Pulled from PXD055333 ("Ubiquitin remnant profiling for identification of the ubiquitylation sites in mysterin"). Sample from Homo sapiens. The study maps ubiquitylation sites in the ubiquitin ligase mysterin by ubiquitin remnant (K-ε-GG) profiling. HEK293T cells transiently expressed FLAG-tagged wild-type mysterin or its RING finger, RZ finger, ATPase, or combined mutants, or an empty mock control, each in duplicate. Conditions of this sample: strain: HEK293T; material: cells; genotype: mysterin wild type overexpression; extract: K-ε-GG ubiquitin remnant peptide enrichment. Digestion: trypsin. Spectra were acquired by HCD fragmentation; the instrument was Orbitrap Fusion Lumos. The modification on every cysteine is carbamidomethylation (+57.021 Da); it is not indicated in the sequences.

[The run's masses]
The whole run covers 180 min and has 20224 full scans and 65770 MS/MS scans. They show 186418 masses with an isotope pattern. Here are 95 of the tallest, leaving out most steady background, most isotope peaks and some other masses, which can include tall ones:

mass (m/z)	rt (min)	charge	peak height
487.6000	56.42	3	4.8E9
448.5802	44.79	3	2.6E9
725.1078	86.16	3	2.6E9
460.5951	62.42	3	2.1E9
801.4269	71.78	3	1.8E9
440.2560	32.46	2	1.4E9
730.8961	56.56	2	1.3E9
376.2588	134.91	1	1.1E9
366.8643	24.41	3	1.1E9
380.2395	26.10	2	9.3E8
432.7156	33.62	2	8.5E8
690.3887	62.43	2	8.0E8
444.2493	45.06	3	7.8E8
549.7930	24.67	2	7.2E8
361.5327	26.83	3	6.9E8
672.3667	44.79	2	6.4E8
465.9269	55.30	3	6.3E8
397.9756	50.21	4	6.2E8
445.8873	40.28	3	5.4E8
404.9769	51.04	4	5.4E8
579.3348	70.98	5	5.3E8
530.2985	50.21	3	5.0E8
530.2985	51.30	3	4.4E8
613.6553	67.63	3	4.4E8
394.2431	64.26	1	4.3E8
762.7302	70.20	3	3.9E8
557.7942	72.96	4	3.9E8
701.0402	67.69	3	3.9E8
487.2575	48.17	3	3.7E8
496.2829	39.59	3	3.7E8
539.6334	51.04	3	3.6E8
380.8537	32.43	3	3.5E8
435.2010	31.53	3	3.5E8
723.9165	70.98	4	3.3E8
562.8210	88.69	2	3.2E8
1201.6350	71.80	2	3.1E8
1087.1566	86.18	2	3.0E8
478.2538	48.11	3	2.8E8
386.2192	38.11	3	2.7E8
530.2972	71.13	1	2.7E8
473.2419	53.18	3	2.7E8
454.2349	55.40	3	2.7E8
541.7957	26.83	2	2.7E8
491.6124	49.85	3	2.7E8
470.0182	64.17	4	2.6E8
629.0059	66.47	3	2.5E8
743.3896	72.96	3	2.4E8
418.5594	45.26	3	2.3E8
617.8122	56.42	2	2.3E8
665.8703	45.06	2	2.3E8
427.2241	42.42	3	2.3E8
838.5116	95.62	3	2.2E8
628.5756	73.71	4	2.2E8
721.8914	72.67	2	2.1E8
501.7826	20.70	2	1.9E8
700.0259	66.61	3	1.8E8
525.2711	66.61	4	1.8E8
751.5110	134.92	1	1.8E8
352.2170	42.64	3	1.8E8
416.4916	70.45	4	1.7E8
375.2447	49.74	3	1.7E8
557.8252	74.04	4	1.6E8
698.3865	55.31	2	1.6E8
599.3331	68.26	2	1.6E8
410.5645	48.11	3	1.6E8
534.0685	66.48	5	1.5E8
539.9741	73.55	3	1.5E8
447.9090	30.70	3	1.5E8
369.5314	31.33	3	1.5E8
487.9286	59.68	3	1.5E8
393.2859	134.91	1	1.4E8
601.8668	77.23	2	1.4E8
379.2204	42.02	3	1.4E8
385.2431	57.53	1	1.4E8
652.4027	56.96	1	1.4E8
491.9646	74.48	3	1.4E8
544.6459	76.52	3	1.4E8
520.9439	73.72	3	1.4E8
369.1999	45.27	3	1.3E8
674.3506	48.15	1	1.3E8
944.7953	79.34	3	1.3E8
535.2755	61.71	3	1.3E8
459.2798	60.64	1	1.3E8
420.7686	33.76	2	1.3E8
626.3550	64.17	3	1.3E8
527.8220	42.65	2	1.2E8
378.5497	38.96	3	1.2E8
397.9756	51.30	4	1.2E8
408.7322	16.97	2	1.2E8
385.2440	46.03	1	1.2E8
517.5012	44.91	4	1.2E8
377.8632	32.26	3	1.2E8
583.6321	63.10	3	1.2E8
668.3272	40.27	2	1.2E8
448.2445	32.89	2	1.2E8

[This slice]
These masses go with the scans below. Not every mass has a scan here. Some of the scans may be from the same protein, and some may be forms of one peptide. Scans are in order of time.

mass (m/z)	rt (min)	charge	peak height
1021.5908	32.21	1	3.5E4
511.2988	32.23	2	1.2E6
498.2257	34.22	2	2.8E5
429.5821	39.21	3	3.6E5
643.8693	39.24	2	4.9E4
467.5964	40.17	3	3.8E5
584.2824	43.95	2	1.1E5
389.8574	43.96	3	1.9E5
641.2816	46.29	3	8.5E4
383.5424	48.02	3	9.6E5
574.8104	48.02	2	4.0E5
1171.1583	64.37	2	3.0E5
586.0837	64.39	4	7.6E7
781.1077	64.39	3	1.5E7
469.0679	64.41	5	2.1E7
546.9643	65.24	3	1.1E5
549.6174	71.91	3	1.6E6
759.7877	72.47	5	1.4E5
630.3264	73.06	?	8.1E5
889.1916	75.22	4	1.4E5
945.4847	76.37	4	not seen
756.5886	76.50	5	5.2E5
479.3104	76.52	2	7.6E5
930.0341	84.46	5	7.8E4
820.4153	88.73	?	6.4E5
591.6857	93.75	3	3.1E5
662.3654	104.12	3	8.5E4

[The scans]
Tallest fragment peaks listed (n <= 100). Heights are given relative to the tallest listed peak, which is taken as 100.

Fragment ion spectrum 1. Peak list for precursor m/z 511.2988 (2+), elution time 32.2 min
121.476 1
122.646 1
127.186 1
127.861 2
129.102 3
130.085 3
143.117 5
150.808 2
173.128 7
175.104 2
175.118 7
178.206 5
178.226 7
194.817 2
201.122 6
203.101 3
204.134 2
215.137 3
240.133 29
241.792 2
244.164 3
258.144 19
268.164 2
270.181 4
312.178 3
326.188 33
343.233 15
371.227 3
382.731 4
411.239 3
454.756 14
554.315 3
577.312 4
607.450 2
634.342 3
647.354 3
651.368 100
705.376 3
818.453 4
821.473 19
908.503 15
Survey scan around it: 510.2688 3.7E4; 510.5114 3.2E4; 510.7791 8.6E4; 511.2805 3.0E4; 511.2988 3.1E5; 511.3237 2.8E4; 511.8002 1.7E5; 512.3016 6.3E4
Peaks accounted for: 173.13: a2; 175.12: y1; 201.12: b2; 240.13: b3-H2O; 258.14: b3; 268.16: int. GLP; 312.18: y2; 326.19: y4^2; 343.23: a4; 371.23: b4; 382.73: y5^2; 411.24: y6^2; 454.76: y7^2; 554.32: y3; 634.34: y4-NH3; 651.37: y4; 821.47: y6; 908.50: y7
Suggested sequence: LSGLPK(gg)HR (prob. 99%)
Source protein: L-lactate dehydrogenase B chain (LDHB, P07195)

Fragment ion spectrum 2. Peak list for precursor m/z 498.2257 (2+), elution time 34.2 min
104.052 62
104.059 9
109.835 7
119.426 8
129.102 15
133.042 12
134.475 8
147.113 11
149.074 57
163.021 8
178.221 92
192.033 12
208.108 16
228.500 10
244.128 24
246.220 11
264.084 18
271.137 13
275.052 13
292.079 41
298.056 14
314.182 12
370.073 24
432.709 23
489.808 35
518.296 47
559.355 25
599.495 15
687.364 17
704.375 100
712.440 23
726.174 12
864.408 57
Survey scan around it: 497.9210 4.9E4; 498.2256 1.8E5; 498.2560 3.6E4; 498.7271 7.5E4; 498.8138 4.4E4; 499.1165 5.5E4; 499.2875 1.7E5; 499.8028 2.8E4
Peaks accounted for: nothing assigned
Suggested sequence: unassigned

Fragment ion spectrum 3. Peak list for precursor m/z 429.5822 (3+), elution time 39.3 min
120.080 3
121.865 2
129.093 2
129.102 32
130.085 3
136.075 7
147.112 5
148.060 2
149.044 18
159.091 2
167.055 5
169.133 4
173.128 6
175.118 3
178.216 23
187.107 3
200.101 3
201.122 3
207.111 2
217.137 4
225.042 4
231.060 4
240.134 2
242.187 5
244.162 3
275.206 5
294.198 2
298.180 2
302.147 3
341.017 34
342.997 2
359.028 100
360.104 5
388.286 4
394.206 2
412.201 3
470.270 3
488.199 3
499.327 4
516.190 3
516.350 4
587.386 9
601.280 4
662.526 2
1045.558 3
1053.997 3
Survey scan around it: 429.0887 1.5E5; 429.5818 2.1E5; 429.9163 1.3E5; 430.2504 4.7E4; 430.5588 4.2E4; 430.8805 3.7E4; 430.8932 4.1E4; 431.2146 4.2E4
Peaks accounted for: 129.10: y1-H2O; 130.09: y1-NH3; 147.11: y1; 242.19: b2; 275.21: y2; 294.20: y5^2; 388.29: y3; 499.33: y4-NH3; 516.35: y4; 587.39: y5; 601.28: b5; 1045.56: y9
Suggested sequence: LKDDEVAQLKK (prob. 90%)
Source protein: L-lactate dehydrogenase B chain (LDHB, P07195)

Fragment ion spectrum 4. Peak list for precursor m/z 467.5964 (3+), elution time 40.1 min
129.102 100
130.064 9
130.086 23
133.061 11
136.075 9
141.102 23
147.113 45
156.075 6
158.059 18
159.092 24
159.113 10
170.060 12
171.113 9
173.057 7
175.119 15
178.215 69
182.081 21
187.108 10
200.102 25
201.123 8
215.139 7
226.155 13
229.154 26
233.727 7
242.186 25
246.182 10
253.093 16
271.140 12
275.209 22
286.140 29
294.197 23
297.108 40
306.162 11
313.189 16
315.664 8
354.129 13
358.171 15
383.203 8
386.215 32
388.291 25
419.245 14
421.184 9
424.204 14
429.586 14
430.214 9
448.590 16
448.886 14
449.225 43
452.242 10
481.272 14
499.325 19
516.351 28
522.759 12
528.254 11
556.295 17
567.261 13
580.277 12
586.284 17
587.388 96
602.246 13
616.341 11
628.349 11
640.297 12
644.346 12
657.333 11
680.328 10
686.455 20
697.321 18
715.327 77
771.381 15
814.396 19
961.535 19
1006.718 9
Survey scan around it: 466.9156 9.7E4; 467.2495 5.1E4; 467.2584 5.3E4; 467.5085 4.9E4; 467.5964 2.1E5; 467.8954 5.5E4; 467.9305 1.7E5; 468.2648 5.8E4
Compared with scan 3, the neutral mass is about 114.04 Da heavier. The peaks in common include that scan's y1, y2, y3, y4, y5 and y5^2. Shifted by that mass: scan 3's b5 to 715.33.
Peaks accounted for: 129.10: y1-H2O; 130.09: y1-NH3; 147.11: y1; 275.21: y2; 294.20: y5^2; 313.19: int. AQL; 358.17: b5^2; 388.29: y3; 499.33: y4-NH3; 516.35: y4; 586.28: b4; 587.39: y5; 602.25: int. K(gg)DDE; 644.35: y10^2; 686.46: y6; 697.32: b5-H2O; 715.33: b5; 814.40: b6
Suggested sequence: LK(gg)DDEVAQLKK (prob. 99%)
Source protein: L-lactate dehydrogenase B chain (LDHB, P07195)

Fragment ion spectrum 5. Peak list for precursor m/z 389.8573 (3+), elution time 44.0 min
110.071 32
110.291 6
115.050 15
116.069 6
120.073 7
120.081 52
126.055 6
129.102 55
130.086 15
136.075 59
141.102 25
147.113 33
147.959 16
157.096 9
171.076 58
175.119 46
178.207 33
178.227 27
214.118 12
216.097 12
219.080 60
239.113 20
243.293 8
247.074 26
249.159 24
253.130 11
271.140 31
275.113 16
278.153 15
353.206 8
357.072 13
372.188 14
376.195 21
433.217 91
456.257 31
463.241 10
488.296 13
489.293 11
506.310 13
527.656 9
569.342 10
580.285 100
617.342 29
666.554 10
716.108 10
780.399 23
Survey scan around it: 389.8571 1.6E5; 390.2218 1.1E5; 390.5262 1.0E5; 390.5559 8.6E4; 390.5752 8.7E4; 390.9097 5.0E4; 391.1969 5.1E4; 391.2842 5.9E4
Peaks accounted for: 120.08: F immonium; 175.12: y1; 219.08: a2; 247.07: b2; 376.20: y4; 433.22: y5; 580.29: y6
Suggested sequence: DMVK(gg)FGGSGR (prob. 98%)
Source protein: DNA (cytosine-5)-methyltransferase 1 (DNMT1, P26358)

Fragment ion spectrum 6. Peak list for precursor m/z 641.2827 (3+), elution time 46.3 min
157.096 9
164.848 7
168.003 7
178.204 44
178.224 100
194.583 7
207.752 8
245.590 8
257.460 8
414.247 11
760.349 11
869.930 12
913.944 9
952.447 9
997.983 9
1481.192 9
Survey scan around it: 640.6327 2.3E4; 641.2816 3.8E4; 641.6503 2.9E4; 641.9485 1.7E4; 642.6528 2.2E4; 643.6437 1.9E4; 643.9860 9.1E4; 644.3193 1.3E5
Peaks accounted for: 157.10: b2; 414.25: y4; 760.35: y7
Suggested sequence: GVCSCVEAGK(gg)ACDPAAR (prob. 60%); alternatively something unlisted (prob. 40%)
Source protein: DNA (cytosine-5)-methyltransferase 1 (DNMT1, P26358), if the peptide is right

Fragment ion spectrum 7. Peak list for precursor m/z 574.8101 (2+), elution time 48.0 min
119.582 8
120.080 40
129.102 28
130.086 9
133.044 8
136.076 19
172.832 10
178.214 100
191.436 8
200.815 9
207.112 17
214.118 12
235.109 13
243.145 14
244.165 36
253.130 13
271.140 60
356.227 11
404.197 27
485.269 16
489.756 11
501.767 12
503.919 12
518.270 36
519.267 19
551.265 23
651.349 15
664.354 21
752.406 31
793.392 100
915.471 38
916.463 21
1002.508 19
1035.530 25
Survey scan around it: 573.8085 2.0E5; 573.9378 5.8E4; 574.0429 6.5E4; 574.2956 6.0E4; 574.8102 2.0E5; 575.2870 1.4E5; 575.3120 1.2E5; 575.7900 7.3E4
Peaks accounted for: 120.08: F immonium; 129.10: y1-H2O; 130.09: y1-NH3; 133.04: C(cam) immonium; 244.17: y2; 356.23: b2; 404.20: y3; 485.27: b3; 501.77: b7^2; 518.27: y7^2; 551.27: y4; 664.35: y5; 793.39: y6; 1002.51: b7; 1035.53: y7
Suggested sequence: IK(gg)EIFCPK (prob. 99%)
Source protein: DNA (cytosine-5)-methyltransferase 1 (DNMT1, P26358)

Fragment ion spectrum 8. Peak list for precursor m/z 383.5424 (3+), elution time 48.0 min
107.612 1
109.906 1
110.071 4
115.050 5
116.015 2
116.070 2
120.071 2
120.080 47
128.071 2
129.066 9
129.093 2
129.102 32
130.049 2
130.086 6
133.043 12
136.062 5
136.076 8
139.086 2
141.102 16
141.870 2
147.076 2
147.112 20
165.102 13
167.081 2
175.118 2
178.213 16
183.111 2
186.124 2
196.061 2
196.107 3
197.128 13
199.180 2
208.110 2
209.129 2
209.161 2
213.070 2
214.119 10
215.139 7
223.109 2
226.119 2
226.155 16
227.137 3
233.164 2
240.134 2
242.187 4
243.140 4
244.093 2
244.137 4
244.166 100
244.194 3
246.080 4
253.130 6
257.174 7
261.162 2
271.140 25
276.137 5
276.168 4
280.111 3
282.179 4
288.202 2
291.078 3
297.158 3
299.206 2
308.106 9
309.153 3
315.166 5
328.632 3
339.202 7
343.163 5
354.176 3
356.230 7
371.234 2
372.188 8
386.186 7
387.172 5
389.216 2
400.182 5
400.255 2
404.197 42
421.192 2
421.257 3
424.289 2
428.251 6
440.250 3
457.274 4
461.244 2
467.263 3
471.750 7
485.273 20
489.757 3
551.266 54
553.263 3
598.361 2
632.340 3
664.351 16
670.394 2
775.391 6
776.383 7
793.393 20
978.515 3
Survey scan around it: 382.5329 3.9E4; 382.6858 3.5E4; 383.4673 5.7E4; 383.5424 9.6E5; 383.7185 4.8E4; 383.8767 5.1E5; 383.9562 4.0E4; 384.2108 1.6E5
The same neutral mass as scan 7, at another charge and at about the same time. The peaks in common include scan 7's b2, b3, y2, y3, y4, y5 and y6.
Peaks accounted for: 120.08: F immonium; 129.10: y1-H2O; 130.09: y1-NH3; 133.04: C(cam) immonium; 147.11: y1; 226.16: y2-H2O; 227.14: y2-NH3; 233.16: int. IF-CO; 243.14: b3^2; 244.17: y2; 261.16: int. IF; 276.14: y4^2; 280.11: int. FC-CO; 308.11: int. FC; 339.20: b2-NH3; 354.18: int. K(gg)E-H2O; 356.23: b2; 372.19: int. K(gg)E; 386.19: y3-H2O; 387.17: y3-NH3; 404.20: y3; 421.19: int. IFC; 457.27: a3; 467.26: b3-H2O; 485.27: b3; 551.27: y4; 598.36: b4; 632.34: int. K(gg)EIF; 664.35: y5; 793.39: y6
Suggested sequence: IK(gg)EIFCPK (prob. 99%)
Source protein: DNA (cytosine-5)-methyltransferase 1 (DNMT1, P26358)

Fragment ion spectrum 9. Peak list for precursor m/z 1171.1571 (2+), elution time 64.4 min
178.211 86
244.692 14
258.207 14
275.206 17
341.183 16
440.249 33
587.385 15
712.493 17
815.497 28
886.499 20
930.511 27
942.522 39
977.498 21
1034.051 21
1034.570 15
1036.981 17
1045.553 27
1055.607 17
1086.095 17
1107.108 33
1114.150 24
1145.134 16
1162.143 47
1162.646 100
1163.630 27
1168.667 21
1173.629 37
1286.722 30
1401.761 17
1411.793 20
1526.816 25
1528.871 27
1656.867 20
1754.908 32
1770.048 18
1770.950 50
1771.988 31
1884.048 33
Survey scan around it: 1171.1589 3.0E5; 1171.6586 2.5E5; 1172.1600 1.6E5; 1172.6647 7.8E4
Against scan 4, this peptide measures about 940.53 Da heavier. The peaks in common include that scan's y2 and y5. Shifted by that mass: scan 4's b4 to 1526.82 (b13 here), b6 to 1754.91 (b15 here).
Peaks accounted for: 275.21: y2; 341.18: b4-H2O; 440.25: b5-H2O; 587.39: y5; 815.50: y7; 930.51: y8; 942.52: y15^2; 977.50: b17^2; 1034.05: b18^2; 1045.55: y9; 1086.10: y18^2; 1162.14: prec-H2O^2; 1162.65: prec-NH3^2; 1168.67: b10; 1173.63: y10; 1286.72: y11; 1411.79: b12; 1526.82: b13; 1528.87: y12; 1754.91: b15; 1770.95: y14; 1884.05: y15
Suggested sequence: GLTSVINQK(gg)LKDDEVAQLKK (prob. 99%)
Source protein: L-lactate dehydrogenase B chain (LDHB, P07195)

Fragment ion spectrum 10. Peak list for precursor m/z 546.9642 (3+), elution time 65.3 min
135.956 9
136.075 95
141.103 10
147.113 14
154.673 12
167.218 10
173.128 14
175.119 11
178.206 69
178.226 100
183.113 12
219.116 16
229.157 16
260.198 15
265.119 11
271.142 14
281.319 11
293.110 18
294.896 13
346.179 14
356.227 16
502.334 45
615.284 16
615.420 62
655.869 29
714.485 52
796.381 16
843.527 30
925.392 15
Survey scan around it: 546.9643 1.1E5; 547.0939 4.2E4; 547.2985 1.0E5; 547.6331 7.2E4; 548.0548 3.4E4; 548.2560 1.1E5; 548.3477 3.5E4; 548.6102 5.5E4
Peaks accounted for: 136.08: Y immonium; 147.11: y1; 183.11: b2-CH4SO; 219.12: a2; 260.20: y2; 265.12: int. YE-CO; 293.11: int. YE; 346.18: b3; 356.23: int. IK(gg); 502.33: y3; 615.28: b6-H2O; 615.42: y4; 714.49: y5; 843.53: y6; 925.39: b8
Suggested sequence: M(ox)VVESAYEVIK(gg)LK (prob. 99%)
Source protein: L-lactate dehydrogenase B chain (LDHB, P07195)

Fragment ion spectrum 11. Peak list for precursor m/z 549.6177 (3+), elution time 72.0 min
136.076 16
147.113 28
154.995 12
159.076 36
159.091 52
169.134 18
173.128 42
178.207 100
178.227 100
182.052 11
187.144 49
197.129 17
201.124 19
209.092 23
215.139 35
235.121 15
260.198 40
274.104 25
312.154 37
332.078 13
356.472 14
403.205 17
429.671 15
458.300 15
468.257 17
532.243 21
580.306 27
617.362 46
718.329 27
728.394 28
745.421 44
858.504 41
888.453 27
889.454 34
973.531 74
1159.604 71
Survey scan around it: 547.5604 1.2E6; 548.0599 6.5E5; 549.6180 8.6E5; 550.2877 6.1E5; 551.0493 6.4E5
Peaks accounted for: 147.11: y1; 159.08: b2; 159.09: W immonium; 187.14: int. TL-CO; 197.13: int. TL-H2O; 215.14: int. TL; 260.20: y2; 274.10: b3; 580.31: y8^2; 617.36: y4; 728.39: y5-NH3; 745.42: y5; 858.50: y6; 973.53: y7; 1159.60: y8
Suggested sequence: SADTLWDIQK(gg)DLK (prob. 99%)
Source protein: L-lactate dehydrogenase B chain (LDHB, P07195)

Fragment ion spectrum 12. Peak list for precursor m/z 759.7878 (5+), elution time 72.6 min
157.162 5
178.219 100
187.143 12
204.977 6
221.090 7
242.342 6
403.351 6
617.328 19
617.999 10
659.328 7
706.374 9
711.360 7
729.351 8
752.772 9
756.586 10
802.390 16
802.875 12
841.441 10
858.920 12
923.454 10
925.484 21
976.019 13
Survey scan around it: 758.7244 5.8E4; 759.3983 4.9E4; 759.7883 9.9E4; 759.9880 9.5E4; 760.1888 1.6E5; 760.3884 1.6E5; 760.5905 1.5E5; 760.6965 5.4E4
Peaks accounted for: 617.33: y16^3; 706.37: y7; 802.39: b14^2; 858.92: b15^2; 925.48: y16^2; 976.02: y17^2
Suggested sequence: LKGEMM(ox)DLQHGSLFLQTPK(gg)IVADKDYSVTANSK (prob. 25%); alternatively LKGEM(ox)MDLQHGSLFLQTPK(gg)IVADKDYSVTANSK (prob. 20%); alternatively LKGEM(ox)MDLQHGSLFLQTPKIVADK(gg)DYSVTANSK (prob. 15%); alternatively something unlisted (prob. 40%)
Too few site-determining ions to place the modification firmly.
Source protein: L-lactate dehydrogenase B chain (LDHB, P07195), if the peptide is right

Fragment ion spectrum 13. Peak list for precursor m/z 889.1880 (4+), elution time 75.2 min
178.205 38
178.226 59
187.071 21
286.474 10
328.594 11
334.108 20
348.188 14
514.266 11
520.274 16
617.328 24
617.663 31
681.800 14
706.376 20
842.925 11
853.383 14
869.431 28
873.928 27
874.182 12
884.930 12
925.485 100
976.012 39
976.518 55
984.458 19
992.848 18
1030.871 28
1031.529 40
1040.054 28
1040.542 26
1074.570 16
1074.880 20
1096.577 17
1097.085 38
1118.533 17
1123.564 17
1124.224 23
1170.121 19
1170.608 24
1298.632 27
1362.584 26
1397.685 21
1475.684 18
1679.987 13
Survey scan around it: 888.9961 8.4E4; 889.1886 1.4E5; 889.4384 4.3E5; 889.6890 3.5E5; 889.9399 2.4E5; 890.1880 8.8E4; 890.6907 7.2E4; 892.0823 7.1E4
Peaks accounted for: 187.07: b2; 334.11: b3; 348.19: y3; 520.27: y5; 617.33: y16^3; 617.66: y16^3+i; 681.80: b12^2; 706.38: y7; 869.43: y8; 884.93: prec-NH3^4; 925.49: y16^2; 976.01: y17^2; 976.52: y17^2+i; 984.46: y9; 1031.53: y18-NH3^2; 1040.05: y18^2; 1096.58: y19^2; 1097.09: y19^2+i; 1170.12: y20^2; 1298.63: y12; 1362.58: b12; 1397.69: y13; 1475.68: b13
Suggested sequence: GEM(ox)MDLQHGSLFLQTPK(gg)IVADKDYSVTANSK (prob. 80%); alternatively GEMM(ox)DLQHGSLFLQTPK(gg)IVADKDYSVTANSK (prob. 5%)
Too few site-determining ions to place the modification firmly.
Source protein: L-lactate dehydrogenase B chain (LDHB, P07195)

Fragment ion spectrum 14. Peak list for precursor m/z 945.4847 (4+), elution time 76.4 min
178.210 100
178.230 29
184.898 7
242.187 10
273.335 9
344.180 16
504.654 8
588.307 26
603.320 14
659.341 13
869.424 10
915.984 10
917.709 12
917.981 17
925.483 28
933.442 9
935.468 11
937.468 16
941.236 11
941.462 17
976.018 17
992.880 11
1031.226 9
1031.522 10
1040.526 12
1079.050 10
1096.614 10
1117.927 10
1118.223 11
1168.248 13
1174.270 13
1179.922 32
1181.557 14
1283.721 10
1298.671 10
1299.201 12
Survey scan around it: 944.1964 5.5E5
Peaks accounted for: 242.19: b2; 869.42: y8; 925.48: y16^2; 941.24: prec-NH3^4; 976.02: y17^2; 1031.52: y18-NH3^2; 1179.92: y31^3; 1298.67: y23^2
Suggested sequence: LKGEMMDLQHGSLFLQTPK(gg)IVADKDYSVTANSK (prob. 30%); alternatively LKGEMMDLQHGSLFLQTPKIVADK(gg)DYSVTANSK (prob. 25%); alternatively something unlisted (prob. 45%)
Too few site-determining ions to place the modification firmly.
Source protein: L-lactate dehydrogenase B chain (LDHB, P07195), if the peptide is right

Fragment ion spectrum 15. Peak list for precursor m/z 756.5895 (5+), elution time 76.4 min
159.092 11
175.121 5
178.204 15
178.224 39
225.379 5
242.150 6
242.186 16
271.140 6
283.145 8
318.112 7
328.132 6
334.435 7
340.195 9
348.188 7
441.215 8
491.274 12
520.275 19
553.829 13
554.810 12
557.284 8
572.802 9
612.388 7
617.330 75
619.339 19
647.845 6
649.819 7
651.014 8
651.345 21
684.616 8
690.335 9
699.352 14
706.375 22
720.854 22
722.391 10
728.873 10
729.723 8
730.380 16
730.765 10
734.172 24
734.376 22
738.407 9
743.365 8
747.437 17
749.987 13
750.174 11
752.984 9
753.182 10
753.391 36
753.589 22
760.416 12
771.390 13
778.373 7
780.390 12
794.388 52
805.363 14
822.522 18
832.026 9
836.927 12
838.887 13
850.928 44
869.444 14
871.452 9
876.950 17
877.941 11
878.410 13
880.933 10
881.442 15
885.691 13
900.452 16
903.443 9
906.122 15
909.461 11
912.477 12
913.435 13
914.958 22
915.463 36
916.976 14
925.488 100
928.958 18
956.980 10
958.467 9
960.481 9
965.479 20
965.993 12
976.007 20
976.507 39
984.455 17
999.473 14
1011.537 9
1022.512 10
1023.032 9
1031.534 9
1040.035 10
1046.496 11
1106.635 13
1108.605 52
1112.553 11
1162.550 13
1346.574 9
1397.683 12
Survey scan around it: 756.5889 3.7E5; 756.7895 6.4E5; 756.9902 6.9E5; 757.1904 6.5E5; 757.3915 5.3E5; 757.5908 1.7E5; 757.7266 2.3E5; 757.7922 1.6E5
Peaks accounted for: 242.15: int. LQ; 242.19: b2; 271.14: b5-H2O^2; 318.11: int. GEM; 340.20: int. PK(gg); 348.19: y3; 520.28: y5; 617.33: y16^3; 619.34: y6; 649.82: y12^2; 651.01: y17^3; 690.34: b6; 699.35: y13^2; 706.38: y7; 720.85: b13^2; 752.98: prec-H2O^5; 753.18: prec-NH3^5; 794.39: b14^2; 805.36: b7; 850.93: b15^2; 869.44: y8; 876.95: y15^2; 914.96: b16^2; 915.46: b16^2+i; 916.98: y16-NH3^2; 925.49: y16^2; 956.98: b17-NH3^2; 965.48: b17^2; 976.01: y17^2; 976.51: y17^2+i; 984.46: y9; 1031.53: y18-NH3^2; 1040.04: y18^2; 1046.50: b9; 1112.55: y10; 1397.68: y13
Suggested sequence: LKGEMMDLQHGSLFLQTPK(gg)IVADKDYSVTANSK (prob. 99%)
Source protein: L-lactate dehydrogenase B chain (LDHB, P07195)

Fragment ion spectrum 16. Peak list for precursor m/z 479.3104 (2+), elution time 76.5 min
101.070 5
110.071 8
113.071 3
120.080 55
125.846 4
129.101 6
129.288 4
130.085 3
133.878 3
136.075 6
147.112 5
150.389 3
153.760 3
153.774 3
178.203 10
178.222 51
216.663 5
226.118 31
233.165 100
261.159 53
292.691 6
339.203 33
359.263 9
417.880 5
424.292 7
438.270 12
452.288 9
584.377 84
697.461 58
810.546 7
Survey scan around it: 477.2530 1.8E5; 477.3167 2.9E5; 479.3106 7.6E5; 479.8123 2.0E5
Peaks accounted for: 101.07: Q immonium; 120.08: F immonium; 129.10: y1-H2O; 130.09: y1-NH3; 147.11: y1; 226.12: int. PQ; 233.17: a2; 261.16: b2; 292.69: y5^2; 339.20: int. IPQ; 359.26: y3; 438.27: int. PQIV; 452.29: int. IIPQ; 584.38: y5; 697.46: y6; 810.55: y7
Suggested sequence: FIIPQIVK (prob. 95%)
Source protein: L-lactate dehydrogenase B chain (LDHB, P07195)

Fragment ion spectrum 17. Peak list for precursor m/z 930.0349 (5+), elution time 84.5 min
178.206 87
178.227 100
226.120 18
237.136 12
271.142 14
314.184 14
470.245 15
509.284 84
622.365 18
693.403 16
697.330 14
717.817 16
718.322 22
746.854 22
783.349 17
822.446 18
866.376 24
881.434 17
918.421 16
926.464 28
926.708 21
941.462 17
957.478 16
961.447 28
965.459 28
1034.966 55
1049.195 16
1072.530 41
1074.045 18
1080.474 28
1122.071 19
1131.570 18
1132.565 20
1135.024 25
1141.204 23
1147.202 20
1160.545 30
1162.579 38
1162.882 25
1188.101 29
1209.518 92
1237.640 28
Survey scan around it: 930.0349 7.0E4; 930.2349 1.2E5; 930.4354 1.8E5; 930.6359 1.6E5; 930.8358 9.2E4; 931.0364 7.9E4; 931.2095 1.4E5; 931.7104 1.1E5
Peaks accounted for: 226.12: int. PQ; 470.25: int. PQML; 509.28: y4; 622.37: y5; 693.40: y6; 717.82: b13^2; 718.32: b13^2+i; 746.85: y13^2; 783.35: b14^2; 822.45: y7; 866.38: b8; 961.45: y17^2; 965.46: b9; 1034.97: y18^2; 1072.53: y9; 1080.47: b10; 1135.02: y20^2; 1209.52: b11
Suggested sequence: YGQHPPDAVDEPQMLTNEK(gg)LSIFDANESGFESYEALPQHK (prob. 90%)
Source protein: DNA (cytosine-5)-methyltransferase 1 (DNMT1, P26358)

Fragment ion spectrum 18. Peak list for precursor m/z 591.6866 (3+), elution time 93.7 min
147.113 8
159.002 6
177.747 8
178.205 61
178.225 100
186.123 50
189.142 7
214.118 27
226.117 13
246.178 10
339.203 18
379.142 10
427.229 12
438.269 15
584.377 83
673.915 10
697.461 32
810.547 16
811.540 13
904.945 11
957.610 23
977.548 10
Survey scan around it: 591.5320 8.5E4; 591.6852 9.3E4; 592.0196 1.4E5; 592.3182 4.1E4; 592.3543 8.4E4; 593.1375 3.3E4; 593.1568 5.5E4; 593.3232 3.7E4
Relative to scan 16, the neutral mass is about 815.43 Da heavier. Recurring here: scan 16's y1, y5, y6 and y7.
Peaks accounted for: 147.11: y1; 186.12: a2; 214.12: b2; 226.12: int. PQ; 246.18: y2; 339.20: int. IPQ; 427.23: b4; 438.27: int. PQIV; 584.38: y5; 673.92: y10^2; 697.46: y6; 810.55: y7; 957.61: y8
Suggested sequence: NVNVFK(gg)FIIPQIVK (prob. 99%)
Source protein: L-lactate dehydrogenase B chain (LDHB, P07195)

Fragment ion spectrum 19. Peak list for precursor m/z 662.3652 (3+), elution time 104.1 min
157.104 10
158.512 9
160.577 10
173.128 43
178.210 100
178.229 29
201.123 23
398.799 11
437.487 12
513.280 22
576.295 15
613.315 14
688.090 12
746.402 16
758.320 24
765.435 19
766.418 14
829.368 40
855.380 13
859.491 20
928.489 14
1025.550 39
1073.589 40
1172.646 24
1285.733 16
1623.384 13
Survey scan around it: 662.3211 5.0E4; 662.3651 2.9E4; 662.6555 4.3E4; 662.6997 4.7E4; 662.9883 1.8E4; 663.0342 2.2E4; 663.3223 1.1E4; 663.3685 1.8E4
Peaks accounted for: 173.13: a2; 201.12: b2; 746.40: y5; 859.49: y6; 1073.59: y8; 1172.65: y9; 1285.73: y10
Suggested sequence: SLADELALVDVLEDK(gg)LK (prob. 80%); alternatively SLADELALVDVLEDKLK(gg) (prob. 10%)
Too few site-determining ions to place the modification firmly.
Source protein: L-lactate dehydrogenase B chain (LDHB, P07195)
Apparently also in the isolation window: HNIMDFAMPYFIQVMK (3+, m/z 662.32): 765.44: y6; 829.37: b7; 928.49: y7; 1025.55: y8

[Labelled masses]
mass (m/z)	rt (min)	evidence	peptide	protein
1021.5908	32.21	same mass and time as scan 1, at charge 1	LSGLPK(gg)HR	LDHB
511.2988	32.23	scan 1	LSGLPK(gg)HR	LDHB
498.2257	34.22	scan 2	unknown	-
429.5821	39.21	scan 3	LKDDEVAQLKK	LDHB
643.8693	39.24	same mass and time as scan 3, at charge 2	LKDDEVAQLKK	LDHB
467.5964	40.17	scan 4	LK(gg)DDEVAQLKK	LDHB
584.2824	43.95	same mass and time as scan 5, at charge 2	DMVK(gg)FGGSGR	DNMT1
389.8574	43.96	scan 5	DMVK(gg)FGGSGR	DNMT1
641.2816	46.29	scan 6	GVCSCVEAGK(gg)ACDPAAR (uncertain)	DNMT1, if the peptide is right
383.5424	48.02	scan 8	IK(gg)EIFCPK	DNMT1
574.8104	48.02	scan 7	IK(gg)EIFCPK	DNMT1
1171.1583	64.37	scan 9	GLTSVINQK(gg)LKDDEVAQLKK	LDHB
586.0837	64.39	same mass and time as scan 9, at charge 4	GLTSVINQK(gg)LKDDEVAQLKK	LDHB
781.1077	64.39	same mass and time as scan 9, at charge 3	GLTSVINQK(gg)LKDDEVAQLKK	LDHB
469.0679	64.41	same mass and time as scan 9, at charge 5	GLTSVINQK(gg)LKDDEVAQLKK	LDHB
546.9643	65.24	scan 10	M(ox)VVESAYEVIK(gg)LK	LDHB
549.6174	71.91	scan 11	SADTLWDIQK(gg)DLK	LDHB
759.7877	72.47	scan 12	LKGEMM(ox)DLQHGSLFLQTPK(gg)IVADKDYSVTANSK (only a guess)	LDHB, if the peptide is right
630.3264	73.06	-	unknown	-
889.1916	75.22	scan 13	GEM(ox)MDLQHGSLFLQTPK(gg)IVADKDYSVTANSK (site uncertain)	LDHB
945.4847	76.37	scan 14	LKGEMMDLQHGSLFLQTPK(gg)IVADKDYSVTANSK (only a guess)	LDHB, if the peptide is right
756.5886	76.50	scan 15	LKGEMMDLQHGSLFLQTPK(gg)IVADKDYSVTANSK	LDHB
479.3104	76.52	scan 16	FIIPQIVK	LDHB
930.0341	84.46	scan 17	YGQHPPDAVDEPQMLTNEK(gg)LSIFDANESGFESYEALPQHK	DNMT1
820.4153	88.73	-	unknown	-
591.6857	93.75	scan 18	NVNVFK(gg)FIIPQIVK	LDHB
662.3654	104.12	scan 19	SLADELALVDVLEDK(gg)LK (site uncertain)	LDHB

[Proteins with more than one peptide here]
- Scans 1, 3, 4, 9, 10, 11, 13, 15, 16, 18 and 19: 10 peptides of L-lactate dehydrogenase B chain (LDHB, P07195). These scans cover residues 44-91, 114-127, 151-158, 234-246 and 300-332 of its 334 residues. Scans 12 and 14 may belong here too.
- Scans 5, 7, 8 and 17: 3 peptides of DNA (cytosine-5)-methyltransferase 1 (DNMT1, P26358). These scans cover residues 367-406, 672-681 and 996-1003 of its 1616 residues. Scan 6 may belong here too.